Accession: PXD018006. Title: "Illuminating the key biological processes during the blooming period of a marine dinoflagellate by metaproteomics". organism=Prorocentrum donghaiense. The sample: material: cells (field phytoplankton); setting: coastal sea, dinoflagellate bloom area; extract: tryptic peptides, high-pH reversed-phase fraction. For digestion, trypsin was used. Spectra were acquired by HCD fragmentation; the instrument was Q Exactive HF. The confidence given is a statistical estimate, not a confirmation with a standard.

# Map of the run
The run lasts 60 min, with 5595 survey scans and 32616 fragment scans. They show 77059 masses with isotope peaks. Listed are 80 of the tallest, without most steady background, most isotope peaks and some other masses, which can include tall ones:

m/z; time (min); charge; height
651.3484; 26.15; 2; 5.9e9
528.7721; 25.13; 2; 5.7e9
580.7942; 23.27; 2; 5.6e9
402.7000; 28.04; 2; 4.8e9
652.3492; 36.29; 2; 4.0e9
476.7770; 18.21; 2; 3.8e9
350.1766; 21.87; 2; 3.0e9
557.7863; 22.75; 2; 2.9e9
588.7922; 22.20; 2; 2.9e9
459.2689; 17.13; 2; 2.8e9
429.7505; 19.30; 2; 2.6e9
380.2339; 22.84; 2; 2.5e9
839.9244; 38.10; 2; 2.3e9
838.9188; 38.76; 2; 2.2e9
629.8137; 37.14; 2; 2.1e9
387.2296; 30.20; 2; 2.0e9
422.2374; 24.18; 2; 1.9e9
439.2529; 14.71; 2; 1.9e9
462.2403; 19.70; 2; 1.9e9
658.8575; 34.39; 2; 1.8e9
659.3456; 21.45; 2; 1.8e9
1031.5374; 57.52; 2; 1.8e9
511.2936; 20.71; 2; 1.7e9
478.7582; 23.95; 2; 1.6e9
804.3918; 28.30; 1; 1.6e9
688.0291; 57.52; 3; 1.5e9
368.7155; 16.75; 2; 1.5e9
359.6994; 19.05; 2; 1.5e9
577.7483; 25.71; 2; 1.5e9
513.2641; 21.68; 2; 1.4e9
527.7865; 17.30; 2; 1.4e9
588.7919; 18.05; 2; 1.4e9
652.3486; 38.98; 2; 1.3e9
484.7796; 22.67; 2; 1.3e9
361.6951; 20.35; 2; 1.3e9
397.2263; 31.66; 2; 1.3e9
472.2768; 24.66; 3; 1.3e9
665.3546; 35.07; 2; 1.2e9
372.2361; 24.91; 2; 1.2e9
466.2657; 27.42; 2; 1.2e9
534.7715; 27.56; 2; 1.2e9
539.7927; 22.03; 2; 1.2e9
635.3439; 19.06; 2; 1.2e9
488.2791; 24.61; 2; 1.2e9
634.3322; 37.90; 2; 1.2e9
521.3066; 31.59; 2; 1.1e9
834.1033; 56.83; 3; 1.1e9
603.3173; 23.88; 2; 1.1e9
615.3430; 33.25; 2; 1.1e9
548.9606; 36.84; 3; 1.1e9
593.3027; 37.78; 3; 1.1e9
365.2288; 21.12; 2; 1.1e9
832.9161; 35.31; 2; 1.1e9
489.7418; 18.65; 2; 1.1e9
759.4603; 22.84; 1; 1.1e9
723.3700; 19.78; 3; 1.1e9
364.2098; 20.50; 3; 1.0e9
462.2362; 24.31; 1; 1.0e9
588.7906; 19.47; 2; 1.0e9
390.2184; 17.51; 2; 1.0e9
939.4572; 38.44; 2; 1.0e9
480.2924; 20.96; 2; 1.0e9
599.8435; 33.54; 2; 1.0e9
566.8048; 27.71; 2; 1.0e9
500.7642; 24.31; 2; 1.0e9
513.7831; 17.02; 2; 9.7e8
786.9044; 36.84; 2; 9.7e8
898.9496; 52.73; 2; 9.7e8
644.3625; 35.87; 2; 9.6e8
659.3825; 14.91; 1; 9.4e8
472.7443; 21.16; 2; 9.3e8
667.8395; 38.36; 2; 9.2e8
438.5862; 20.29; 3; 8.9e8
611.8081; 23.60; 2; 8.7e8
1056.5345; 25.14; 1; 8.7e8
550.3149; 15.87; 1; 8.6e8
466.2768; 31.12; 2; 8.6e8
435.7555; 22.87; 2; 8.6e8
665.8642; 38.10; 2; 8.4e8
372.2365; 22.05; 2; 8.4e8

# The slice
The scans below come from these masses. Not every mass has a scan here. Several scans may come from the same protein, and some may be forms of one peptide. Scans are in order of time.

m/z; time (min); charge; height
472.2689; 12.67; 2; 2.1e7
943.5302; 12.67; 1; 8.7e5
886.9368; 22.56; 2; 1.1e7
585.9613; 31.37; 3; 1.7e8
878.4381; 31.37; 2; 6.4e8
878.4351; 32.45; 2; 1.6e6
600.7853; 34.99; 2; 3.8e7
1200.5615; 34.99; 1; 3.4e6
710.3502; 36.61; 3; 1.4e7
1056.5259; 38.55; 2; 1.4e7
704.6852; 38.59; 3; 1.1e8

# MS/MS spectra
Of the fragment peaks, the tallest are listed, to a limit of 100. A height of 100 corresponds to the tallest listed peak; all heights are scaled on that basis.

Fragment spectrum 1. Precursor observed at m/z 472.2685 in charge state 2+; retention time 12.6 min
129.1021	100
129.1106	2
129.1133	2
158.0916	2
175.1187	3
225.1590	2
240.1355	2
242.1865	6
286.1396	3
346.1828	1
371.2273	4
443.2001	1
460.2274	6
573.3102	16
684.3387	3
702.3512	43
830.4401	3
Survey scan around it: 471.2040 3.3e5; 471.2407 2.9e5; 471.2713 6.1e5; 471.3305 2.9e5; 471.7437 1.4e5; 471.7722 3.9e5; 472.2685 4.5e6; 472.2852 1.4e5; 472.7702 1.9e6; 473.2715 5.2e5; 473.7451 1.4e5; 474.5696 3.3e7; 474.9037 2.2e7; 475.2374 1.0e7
Peak identities: 175.1187 [y1] | 346.1828 [y3] | 460.2274 [y4] | 573.3102 [y5] | 702.3512 [y6] | 830.4401 [y7] | 242.1865 [b2] | 371.2273 [b3] | 158.0916 [y1-NH3] | 443.2001 [y4-NH3] | 684.3387 [y6-H2O] | 225.1590 [b2-NH3] | 129.1133 [immonium R]
Top hit: LKELNNGR
ID confidence: 0.99

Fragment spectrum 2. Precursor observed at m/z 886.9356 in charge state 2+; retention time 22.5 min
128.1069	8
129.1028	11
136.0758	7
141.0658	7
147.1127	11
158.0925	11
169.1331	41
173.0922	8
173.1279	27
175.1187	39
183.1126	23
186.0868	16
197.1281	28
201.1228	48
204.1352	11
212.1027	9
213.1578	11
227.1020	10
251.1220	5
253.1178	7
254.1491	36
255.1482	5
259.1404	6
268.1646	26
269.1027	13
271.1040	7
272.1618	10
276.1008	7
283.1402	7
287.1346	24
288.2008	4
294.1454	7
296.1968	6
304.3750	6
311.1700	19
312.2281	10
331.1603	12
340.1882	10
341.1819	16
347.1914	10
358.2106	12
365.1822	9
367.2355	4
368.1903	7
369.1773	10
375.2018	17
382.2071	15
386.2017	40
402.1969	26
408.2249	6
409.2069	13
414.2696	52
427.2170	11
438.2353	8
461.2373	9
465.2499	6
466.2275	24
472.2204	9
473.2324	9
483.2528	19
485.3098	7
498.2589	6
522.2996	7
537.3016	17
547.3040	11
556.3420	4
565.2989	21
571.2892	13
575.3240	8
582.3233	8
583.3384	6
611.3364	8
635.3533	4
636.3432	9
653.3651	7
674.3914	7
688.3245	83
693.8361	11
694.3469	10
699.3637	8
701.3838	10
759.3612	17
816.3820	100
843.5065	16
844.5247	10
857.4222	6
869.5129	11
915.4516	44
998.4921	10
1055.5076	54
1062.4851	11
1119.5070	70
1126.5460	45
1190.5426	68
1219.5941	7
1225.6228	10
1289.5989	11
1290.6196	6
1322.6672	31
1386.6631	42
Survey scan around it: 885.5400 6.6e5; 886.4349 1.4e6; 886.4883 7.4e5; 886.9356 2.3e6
Peak identities: 175.1187 [y1] | 375.2018 [y3] | 688.3245 [y6] | 759.3612 [y7] | 816.3820 [y8] | 915.4516 [y9] | 1062.4851 [y10] | 1119.5070 [y11] | 1190.5426 [y12] | 1386.6631 [y14] | 693.8361 [y14++] | 201.1228 [b2] | 272.1618 [b3] | 386.2017 [b4] | 483.2528 [b5] | 582.3233 [b6] | 653.3651 [b7] | 857.4222 [b9] | 158.0925 [y1-NH3] | 287.1346 [y2-NH3] | 998.4921 [y10-CH4SO] | 1055.5076 [y11-CH4SO] | 1126.5460 [y12-CH4SO] | 1322.6672 [y14-CH4SO] | 183.1126 [b2-H2O] | 254.1491 [b3-H2O] | 368.1903 [b4-H2O] | 369.1773 [b4-NH3] | 466.2275 [b5-NH3] | 565.2989 [b6-NH3] | 635.3533 [b7-H2O] | 173.1279 [a2] | 358.2106 [a4] | 169.1331 [PV-CO internal] | 173.0922 [TA internal] | 186.0868 [AN internal] | 197.1281 [PV internal] | 212.1027 [NP internal] | 268.1646 [PVA internal] | 276.1008 [AGM(ox) internal] | 283.1402 [ANP internal] | 311.1700 [NPV internal] | 382.2071 [ANPV internal] | 472.2204 [PVAGM(ox) internal] | 571.2892 [PVAGM(ox)V internal]
Top hit: VTANPVAGM(ox)VGAPSEAER picked at isotope +1
ID confidence: 0.99

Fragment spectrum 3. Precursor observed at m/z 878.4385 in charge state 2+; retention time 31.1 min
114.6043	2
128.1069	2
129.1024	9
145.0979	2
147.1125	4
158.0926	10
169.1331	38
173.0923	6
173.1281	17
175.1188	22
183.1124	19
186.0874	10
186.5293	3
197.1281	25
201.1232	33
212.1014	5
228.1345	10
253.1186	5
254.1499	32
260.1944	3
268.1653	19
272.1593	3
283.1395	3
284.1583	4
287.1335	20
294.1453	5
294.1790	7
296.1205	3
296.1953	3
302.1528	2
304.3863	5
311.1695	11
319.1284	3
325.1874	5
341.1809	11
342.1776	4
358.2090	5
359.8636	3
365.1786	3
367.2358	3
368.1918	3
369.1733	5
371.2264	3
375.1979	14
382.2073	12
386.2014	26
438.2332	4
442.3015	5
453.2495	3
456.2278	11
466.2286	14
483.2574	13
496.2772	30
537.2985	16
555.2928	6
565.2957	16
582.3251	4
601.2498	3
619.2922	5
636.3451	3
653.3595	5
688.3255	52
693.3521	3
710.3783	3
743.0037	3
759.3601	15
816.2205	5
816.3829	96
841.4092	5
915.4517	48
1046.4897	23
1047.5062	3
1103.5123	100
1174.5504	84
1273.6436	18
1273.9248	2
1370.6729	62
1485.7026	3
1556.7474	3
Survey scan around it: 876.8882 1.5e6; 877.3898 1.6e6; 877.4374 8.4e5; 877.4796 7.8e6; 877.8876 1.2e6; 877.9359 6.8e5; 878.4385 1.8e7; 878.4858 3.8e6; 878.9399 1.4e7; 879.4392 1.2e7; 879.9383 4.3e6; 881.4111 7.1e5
Peak identities: 175.1188 [y1] | 375.1979 [y3] | 688.3255 [y6] | 759.3601 [y7] | 816.3829 [y8] | 915.4517 [y9] | 1046.4897 [y10] | 1103.5123 [y11] | 1174.5504 [y12] | 1370.6729 [y14] | 201.1232 [b2] | 272.1593 [b3] | 386.2014 [b4] | 483.2574 [b5] | 582.3251 [b6] | 653.3595 [b7] | 710.3783 [b8] | 158.0926 [y1-NH3] | 287.1335 [y2-NH3] | 183.1124 [b2-H2O] | 254.1499 [b3-H2O] | 368.1918 [b4-H2O] | 369.1733 [b4-NH3] | 466.2286 [b5-NH3] | 565.2957 [b6-NH3] | 693.3521 [b8-NH3] | 173.1281 [a2] | 358.2090 [a4] | 145.0979 [TA-CO internal] | 169.1331 [PV-CO internal] | 173.0923 [TA internal] | 186.0874 [AN internal] | 197.1281 [PV internal] | 212.1014 [NP internal] | 228.1345 [VAG internal] | 268.1653 [PVA internal] | 283.1395 [ANP internal] | 311.1695 [NPV internal] | 325.1874 [PVAG internal] | 382.2073 [ANPV internal] | 456.2278 [PVAGM internal] | 555.2928 [PVAGMV internal]
Top hit: VTANPVAGMVGAPSEAER
ID confidence: 0.99

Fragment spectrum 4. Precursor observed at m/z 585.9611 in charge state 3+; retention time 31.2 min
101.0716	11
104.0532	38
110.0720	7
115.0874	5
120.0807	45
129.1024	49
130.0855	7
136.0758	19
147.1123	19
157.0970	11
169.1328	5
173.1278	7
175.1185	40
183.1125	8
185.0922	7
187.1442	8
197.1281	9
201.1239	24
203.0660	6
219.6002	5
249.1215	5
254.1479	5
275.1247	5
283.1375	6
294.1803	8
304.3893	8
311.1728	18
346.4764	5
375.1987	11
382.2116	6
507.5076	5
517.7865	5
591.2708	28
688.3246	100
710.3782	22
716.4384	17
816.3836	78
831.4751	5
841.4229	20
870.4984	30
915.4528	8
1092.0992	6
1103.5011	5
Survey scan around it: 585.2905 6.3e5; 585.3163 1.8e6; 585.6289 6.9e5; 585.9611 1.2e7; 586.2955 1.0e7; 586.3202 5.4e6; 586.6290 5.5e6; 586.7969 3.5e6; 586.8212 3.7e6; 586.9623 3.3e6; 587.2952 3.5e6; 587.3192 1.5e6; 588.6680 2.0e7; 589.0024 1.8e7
Same neutral mass as scan 3, at another charge and at about the same time. Recurring here: that scan's b2, b8, y1, y3, y6, y8 and y9.
Peak identities: 175.1185 [y1] | 375.1987 [y3] | 591.2708 [y5] | 688.3246 [y6] | 816.3836 [y8] | 915.4528 [y9] | 201.1239 [b2] | 710.3782 [b8] | 841.4229 [b9] | 183.1125 [b2-H2O] | 254.1479 [b3-H2O] | 173.1278 [a2] | 129.1024 [VG-CO internal] | 157.0970 [VG internal] | 169.1328 [PV-CO internal] | 185.0922 [PS internal] | 197.1281 [PV internal] | 283.1375 [ANP internal] | 311.1728 [NPV internal] | 104.0532 [immonium M]
Top hit: VTANPVAGMVGAPSEAER
ID confidence: 0.99

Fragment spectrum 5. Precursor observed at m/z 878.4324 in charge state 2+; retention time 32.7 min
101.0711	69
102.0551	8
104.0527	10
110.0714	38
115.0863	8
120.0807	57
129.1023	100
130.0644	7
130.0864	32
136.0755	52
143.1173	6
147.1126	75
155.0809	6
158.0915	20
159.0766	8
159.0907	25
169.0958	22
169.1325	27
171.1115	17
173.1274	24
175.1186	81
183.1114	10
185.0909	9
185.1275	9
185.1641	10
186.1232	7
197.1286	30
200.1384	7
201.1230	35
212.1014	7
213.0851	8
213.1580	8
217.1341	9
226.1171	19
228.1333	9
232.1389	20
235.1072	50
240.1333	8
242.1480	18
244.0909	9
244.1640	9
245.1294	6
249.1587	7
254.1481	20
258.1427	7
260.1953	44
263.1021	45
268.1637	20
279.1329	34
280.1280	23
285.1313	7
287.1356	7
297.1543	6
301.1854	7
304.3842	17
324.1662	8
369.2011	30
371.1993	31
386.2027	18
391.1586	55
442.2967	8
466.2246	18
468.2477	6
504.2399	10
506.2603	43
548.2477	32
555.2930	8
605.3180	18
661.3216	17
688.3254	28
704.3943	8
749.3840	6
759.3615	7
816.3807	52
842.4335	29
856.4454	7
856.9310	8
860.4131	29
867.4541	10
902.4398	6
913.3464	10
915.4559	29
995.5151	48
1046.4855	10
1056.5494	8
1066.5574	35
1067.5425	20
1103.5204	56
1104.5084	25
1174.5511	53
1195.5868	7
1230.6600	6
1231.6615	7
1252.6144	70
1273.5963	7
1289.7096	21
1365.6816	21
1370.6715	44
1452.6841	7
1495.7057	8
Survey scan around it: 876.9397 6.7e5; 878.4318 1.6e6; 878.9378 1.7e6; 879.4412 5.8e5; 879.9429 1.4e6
Same neutral mass as scan 4, at another charge, but 2 min later. Recurring here: scan 4's b2, y1, y6, y8 and y9.
Peak identities: 175.1186 [y1] | 504.2399 [y4] | 688.3254 [y6] | 759.3615 [y7] | 816.3807 [y8] | 915.4559 [y9] | 1046.4855 [y10] | 1103.5204 [y11] | 1174.5511 [y12] | 1370.6715 [y14] | 201.1230 [b2] | 386.2027 [b4] | 158.0915 [y1-NH3] | 287.1356 [y2-NH3] | 183.1114 [b2-H2O] | 254.1481 [b3-H2O] | 466.2246 [b5-NH3] | 173.1274 [a2] | 244.1640 [a3] | 226.1171 [GAP internal] | 228.1333 [VAG internal] | 268.1637 [PVA internal] | 555.2930 [PVAGMV internal] | 102.0551 [immonium E] | 104.0527 [immonium M]
Top hit: VTANPVAGMVGAPSEAER
ID confidence: 0.90

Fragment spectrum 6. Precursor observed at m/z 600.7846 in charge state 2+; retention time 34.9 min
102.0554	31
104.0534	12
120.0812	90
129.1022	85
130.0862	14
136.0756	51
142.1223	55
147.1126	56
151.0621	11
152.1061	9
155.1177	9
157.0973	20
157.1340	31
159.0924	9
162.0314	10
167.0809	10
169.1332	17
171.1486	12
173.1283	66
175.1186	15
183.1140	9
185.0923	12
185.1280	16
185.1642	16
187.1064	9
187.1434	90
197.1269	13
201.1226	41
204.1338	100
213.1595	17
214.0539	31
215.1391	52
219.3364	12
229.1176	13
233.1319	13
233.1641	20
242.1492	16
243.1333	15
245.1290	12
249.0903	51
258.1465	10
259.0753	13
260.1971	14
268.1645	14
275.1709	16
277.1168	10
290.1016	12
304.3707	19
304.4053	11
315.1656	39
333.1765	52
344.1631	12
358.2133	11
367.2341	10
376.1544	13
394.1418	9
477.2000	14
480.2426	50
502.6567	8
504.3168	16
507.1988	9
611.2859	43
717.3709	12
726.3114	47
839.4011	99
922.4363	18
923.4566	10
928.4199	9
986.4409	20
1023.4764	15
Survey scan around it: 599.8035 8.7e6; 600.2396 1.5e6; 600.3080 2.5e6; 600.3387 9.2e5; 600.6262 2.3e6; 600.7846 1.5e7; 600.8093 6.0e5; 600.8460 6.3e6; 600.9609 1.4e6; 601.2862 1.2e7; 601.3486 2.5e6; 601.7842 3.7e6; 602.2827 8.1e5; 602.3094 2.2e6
Peak identities: 147.1126 [y1] | 204.1338 [y2] | 333.1765 [y3] | 480.2426 [y4] | 611.2859 [y5] | 726.3114 [y6] | 839.4011 [y7] | 215.1391 [b2] | 129.1022 [y1-H2O] | 130.0862 [y1-NH3] | 187.1064 [y2-NH3] | 315.1656 [y3-H2O] | 922.4363 [y8-CH4SO] | 1023.4764 [y9-CH4SO] | 197.1269 [b2-H2O] | 344.1631 [b3-H2O] | 187.1434 [a2] | 201.1226 [LD-CO internal] | 229.1176 [LD internal] | 249.0903 [TM(ox) internal] | 277.1168 [FE internal] | 376.1544 [M(ox)LD internal] | 394.1418 [DMF internal] | 477.2000 [TM(ox)LD internal] | 102.0554 [immonium E] | 104.0534 [immonium M] | 120.0812 [immonium F]
Top hit: ITM(ox)LDMFEGK
ID confidence: 0.99

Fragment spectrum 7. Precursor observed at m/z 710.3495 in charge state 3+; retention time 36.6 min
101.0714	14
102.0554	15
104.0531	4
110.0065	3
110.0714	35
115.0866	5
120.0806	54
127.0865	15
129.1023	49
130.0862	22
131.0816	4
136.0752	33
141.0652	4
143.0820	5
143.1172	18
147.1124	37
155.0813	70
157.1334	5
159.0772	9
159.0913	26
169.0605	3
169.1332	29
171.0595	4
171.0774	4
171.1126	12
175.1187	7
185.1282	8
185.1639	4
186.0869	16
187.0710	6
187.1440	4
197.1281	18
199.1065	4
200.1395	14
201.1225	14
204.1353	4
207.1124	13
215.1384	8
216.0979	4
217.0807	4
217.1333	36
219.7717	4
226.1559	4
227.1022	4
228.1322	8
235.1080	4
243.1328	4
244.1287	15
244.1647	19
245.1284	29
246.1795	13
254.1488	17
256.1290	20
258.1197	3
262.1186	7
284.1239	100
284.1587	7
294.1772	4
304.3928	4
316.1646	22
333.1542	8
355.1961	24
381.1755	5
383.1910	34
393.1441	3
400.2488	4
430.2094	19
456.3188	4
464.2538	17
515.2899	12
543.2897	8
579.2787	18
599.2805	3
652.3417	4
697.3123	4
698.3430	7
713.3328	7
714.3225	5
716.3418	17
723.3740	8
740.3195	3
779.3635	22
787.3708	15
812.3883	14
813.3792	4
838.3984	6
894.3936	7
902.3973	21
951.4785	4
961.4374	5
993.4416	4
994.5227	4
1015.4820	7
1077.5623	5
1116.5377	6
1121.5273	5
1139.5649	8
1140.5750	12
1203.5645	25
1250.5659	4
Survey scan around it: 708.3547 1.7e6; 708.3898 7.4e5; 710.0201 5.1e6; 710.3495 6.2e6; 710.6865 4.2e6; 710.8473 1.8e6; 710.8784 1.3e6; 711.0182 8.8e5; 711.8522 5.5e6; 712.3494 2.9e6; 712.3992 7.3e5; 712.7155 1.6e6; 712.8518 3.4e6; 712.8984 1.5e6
Peak identities: 147.1124 [y1] | 246.1795 [y2] | 464.2538 [y4] | 579.2787 [y5] | 716.3418 [y6] | 787.3708 [y7] | 902.3973 [y8] | 1015.4820 [y9] | 1116.5377 [y10] | 1203.5645 [y11] | 197.1281 [b2] | 254.1488 [b3] | 383.1910 [b4] | 698.3430 [b7] | 812.3883 [b8] | 129.1023 [y1-H2O] | 130.0862 [y1-NH3] | 652.3417 [y6-CH4SO] | 723.3740 [y7-CH4SO] | 838.3984 [y8-CH4SO] | 1139.5649 [y11-CH4SO] | 169.1332 [a2] | 226.1559 [a3] | 355.1961 [a4] | 284.1239 [PGE internal] | 316.1646 [PFA internal] | 333.1542 [FAN internal] | 381.1755 [PGEP internal] | 430.2094 [PFAN internal] | 543.2897 [PFANL internal] | 599.2805 [PGEPFA internal] | 102.0554 [immonium E] | 104.0531 [immonium M] | 110.0714 [immonium H] | 120.0806 [immonium F] | 1140.5750 [y11-CH4SO 13C]
Top hit: VPGEPFANLSTLDAHDAM(ox)VK picked at isotope +1
ID confidence: 0.85
Could also be: VPGEPFAN(deam)LSTLDAHDAM(ox)VK (prob. 0.15)

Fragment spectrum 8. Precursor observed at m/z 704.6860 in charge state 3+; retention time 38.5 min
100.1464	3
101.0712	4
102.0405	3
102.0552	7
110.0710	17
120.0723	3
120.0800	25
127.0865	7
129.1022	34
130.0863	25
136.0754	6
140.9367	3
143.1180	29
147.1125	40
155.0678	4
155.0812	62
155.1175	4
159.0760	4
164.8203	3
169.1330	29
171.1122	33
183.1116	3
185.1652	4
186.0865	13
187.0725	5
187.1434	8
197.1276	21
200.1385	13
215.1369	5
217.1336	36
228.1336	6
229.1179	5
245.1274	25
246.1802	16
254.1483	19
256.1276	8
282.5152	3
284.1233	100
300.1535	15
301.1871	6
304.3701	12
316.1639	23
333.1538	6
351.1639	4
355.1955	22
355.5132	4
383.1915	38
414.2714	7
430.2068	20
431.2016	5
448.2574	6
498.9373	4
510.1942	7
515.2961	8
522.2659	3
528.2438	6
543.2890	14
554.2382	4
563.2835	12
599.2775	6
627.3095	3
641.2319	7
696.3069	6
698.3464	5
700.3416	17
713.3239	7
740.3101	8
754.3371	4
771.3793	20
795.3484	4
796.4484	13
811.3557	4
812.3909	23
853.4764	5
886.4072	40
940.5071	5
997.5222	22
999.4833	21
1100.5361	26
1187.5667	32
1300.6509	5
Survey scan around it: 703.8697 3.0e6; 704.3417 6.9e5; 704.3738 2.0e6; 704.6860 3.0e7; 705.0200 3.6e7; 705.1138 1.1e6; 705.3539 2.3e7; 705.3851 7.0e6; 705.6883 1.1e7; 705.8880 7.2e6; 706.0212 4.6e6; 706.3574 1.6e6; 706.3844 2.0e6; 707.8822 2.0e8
Peak identities: 147.1125 [y1] | 246.1802 [y2] | 448.2574 [y4] | 563.2835 [y5] | 700.3416 [y6] | 771.3793 [y7] | 886.4072 [y8] | 999.4833 [y9] | 1100.5361 [y10] | 1187.5667 [y11] | 1300.6509 [y12] | 197.1276 [b2] | 254.1483 [b3] | 383.1915 [b4] | 627.3095 [b6] | 698.3464 [b7] | 812.3909 [b8] | 129.1022 [y1-H2O] | 130.0863 [y1-NH3] | 169.1330 [a2] | 355.1955 [a4] | 284.1233 [PGE internal] | 300.1535 [LDA internal] | 316.1639 [PFA internal] | 333.1538 [FAN internal] | 430.2068 [PFAN internal] | 528.2438 [PGEPF internal] | 543.2890 [PFANL internal] | 599.2775 [PGEPFA internal] | 102.0552 [immonium E] | 110.0710 [immonium H] | 120.0800 [immonium F]
Top hit: VPGEPFANLSTLDAHDAMVK
ID confidence: 0.99

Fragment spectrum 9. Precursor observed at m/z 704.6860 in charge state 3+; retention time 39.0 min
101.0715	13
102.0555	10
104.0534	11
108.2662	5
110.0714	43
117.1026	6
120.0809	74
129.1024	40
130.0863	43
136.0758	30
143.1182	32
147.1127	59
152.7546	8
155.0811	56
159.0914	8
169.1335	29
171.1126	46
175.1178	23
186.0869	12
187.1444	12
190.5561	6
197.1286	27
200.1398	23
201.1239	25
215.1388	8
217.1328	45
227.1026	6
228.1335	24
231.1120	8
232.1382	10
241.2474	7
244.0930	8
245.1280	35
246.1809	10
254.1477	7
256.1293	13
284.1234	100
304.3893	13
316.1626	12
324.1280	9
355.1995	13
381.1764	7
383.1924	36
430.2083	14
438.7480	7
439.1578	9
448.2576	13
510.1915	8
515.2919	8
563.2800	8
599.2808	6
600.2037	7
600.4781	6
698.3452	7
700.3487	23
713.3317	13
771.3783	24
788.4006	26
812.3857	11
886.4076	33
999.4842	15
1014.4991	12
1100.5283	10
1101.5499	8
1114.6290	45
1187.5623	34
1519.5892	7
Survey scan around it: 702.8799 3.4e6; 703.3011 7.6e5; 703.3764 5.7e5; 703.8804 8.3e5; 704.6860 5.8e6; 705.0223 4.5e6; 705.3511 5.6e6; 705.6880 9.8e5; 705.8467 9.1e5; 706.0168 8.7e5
Same precursor as scan 8. Recurring here: scan 8's y4, y5, y6, y7, y8, y9, y10 and y11.
Peak identities: 147.1127 [y1] | 246.1809 [y2] | 448.2576 [y4] | 563.2800 [y5] | 700.3487 [y6] | 771.3783 [y7] | 886.4076 [y8] | 999.4842 [y9] | 1100.5283 [y10] | 1187.5623 [y11] | 197.1286 [b2] | 254.1477 [b3] | 383.1924 [b4] | 698.3452 [b7] | 812.3857 [b8] | 129.1024 [y1-H2O] | 130.0863 [y1-NH3] | 169.1335 [a2] | 284.1234 [PGE internal] | 316.1626 [PFA internal] | 324.1280 [DAH internal] | 381.1764 [PGEP internal] | 430.2083 [PFAN internal] | 439.1578 [DAHD internal] | 599.2808 [PGEPFA internal] | 102.0555 [immonium E] | 104.0534 [immonium M] | 110.0714 [immonium H] | 120.0809 [immonium F]
Top hit: VPGEPFANLSTLDAHDAMVK
ID confidence: 0.99

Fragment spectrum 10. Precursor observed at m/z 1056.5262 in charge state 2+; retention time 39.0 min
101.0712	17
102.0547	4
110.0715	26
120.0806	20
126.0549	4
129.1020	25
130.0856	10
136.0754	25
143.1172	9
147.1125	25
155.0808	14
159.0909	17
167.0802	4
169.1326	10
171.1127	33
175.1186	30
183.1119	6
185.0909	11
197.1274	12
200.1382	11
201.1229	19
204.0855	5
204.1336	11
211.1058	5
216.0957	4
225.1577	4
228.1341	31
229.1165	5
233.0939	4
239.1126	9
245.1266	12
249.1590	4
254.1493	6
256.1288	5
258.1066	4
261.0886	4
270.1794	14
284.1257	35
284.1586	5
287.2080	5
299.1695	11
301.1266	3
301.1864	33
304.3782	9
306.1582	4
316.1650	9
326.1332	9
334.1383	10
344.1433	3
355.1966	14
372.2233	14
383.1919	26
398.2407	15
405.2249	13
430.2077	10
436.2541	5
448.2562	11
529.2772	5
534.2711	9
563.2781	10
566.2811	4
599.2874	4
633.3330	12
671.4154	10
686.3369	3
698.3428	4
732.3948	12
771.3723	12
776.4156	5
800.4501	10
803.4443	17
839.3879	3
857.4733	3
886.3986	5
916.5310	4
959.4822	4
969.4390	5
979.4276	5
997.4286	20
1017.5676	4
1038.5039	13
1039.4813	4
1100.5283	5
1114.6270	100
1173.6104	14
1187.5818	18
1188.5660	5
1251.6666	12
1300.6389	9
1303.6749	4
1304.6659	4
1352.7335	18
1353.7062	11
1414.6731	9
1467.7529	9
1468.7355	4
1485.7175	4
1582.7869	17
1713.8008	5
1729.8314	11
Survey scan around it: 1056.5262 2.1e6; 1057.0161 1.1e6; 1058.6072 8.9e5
The same neutral mass as scan 8, in a different charge state. Shared peaks include that scan's y1, y4, y5, y7, y8, y10, y11 and y12.
Peak identities: 147.1125 [y1] | 448.2562 [y4] | 563.2781 [y5] | 771.3723 [y7] | 886.3986 [y8] | 1100.5283 [y10] | 1187.5818 [y11] | 1300.6389 [y12] | 1414.6731 [y13] | 1485.7175 [y14] | 1729.8314 [y16] | 197.1274 [b2] | 254.1493 [b3] | 383.1919 [b4] | 698.3428 [b7] | 129.1020 [y1-H2O] | 130.0856 [y1-NH3] | 169.1326 [a2] | 355.1966 [a4] | 299.1695 [ANL internal] | 102.0547 [immonium E] | 110.0715 [immonium H] | 120.0806 [immonium F]
Top hit: VPGEPFANLSTLDAHDAMVK
ID confidence: 0.99

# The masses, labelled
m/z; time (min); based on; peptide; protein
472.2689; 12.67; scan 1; LKELNNGR; Plastid light harvesting protein (A0ABN9WVS4)
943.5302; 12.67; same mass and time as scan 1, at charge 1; LKELNNGR; Plastid light harvesting protein (A0ABN9WVS4)
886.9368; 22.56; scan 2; VTANPVAGM(ox)VGAPSEAER picked at isotope +1; Plastid light harvesting protein (A0ABN9WVS4)
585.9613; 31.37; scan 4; VTANPVAGMVGAPSEAER; Plastid light harvesting protein (A0ABN9WVS4)
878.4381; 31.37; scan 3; VTANPVAGMVGAPSEAER; Plastid light harvesting protein (A0ABN9WVS4)
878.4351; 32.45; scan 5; VTANPVAGMVGAPSEAER; Plastid light harvesting protein (A0ABN9WVS4)
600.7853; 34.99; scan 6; ITM(ox)LDMFEGK; a variant or close relative of Plastid light harvesting protein (A0ABN9WVS4)
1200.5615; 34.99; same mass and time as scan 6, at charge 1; ITM(ox)LDMFEGK; a variant or close relative of Plastid light harvesting protein (A0ABN9WVS4)
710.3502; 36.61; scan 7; VPGEPFANLSTLDAHDAM(ox)VK picked at isotope +1; Plastid light harvesting protein (A0ABN9WVS4)
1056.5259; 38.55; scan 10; VPGEPFANLSTLDAHDAMVK; Plastid light harvesting protein (A0ABN9WVS4)
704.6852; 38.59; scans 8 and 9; VPGEPFANLSTLDAHDAMVK; Plastid light harvesting protein (A0ABN9WVS4)

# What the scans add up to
- Scans 1, 2, 3, 4, 5, 6, 7, 8, 9 and 10: 4 peptides of Plastid light harvesting protein (PCOR1329_LOCUS71005, A0ABN9WVS4, Prorocentrum cordatum) or of its close relatives.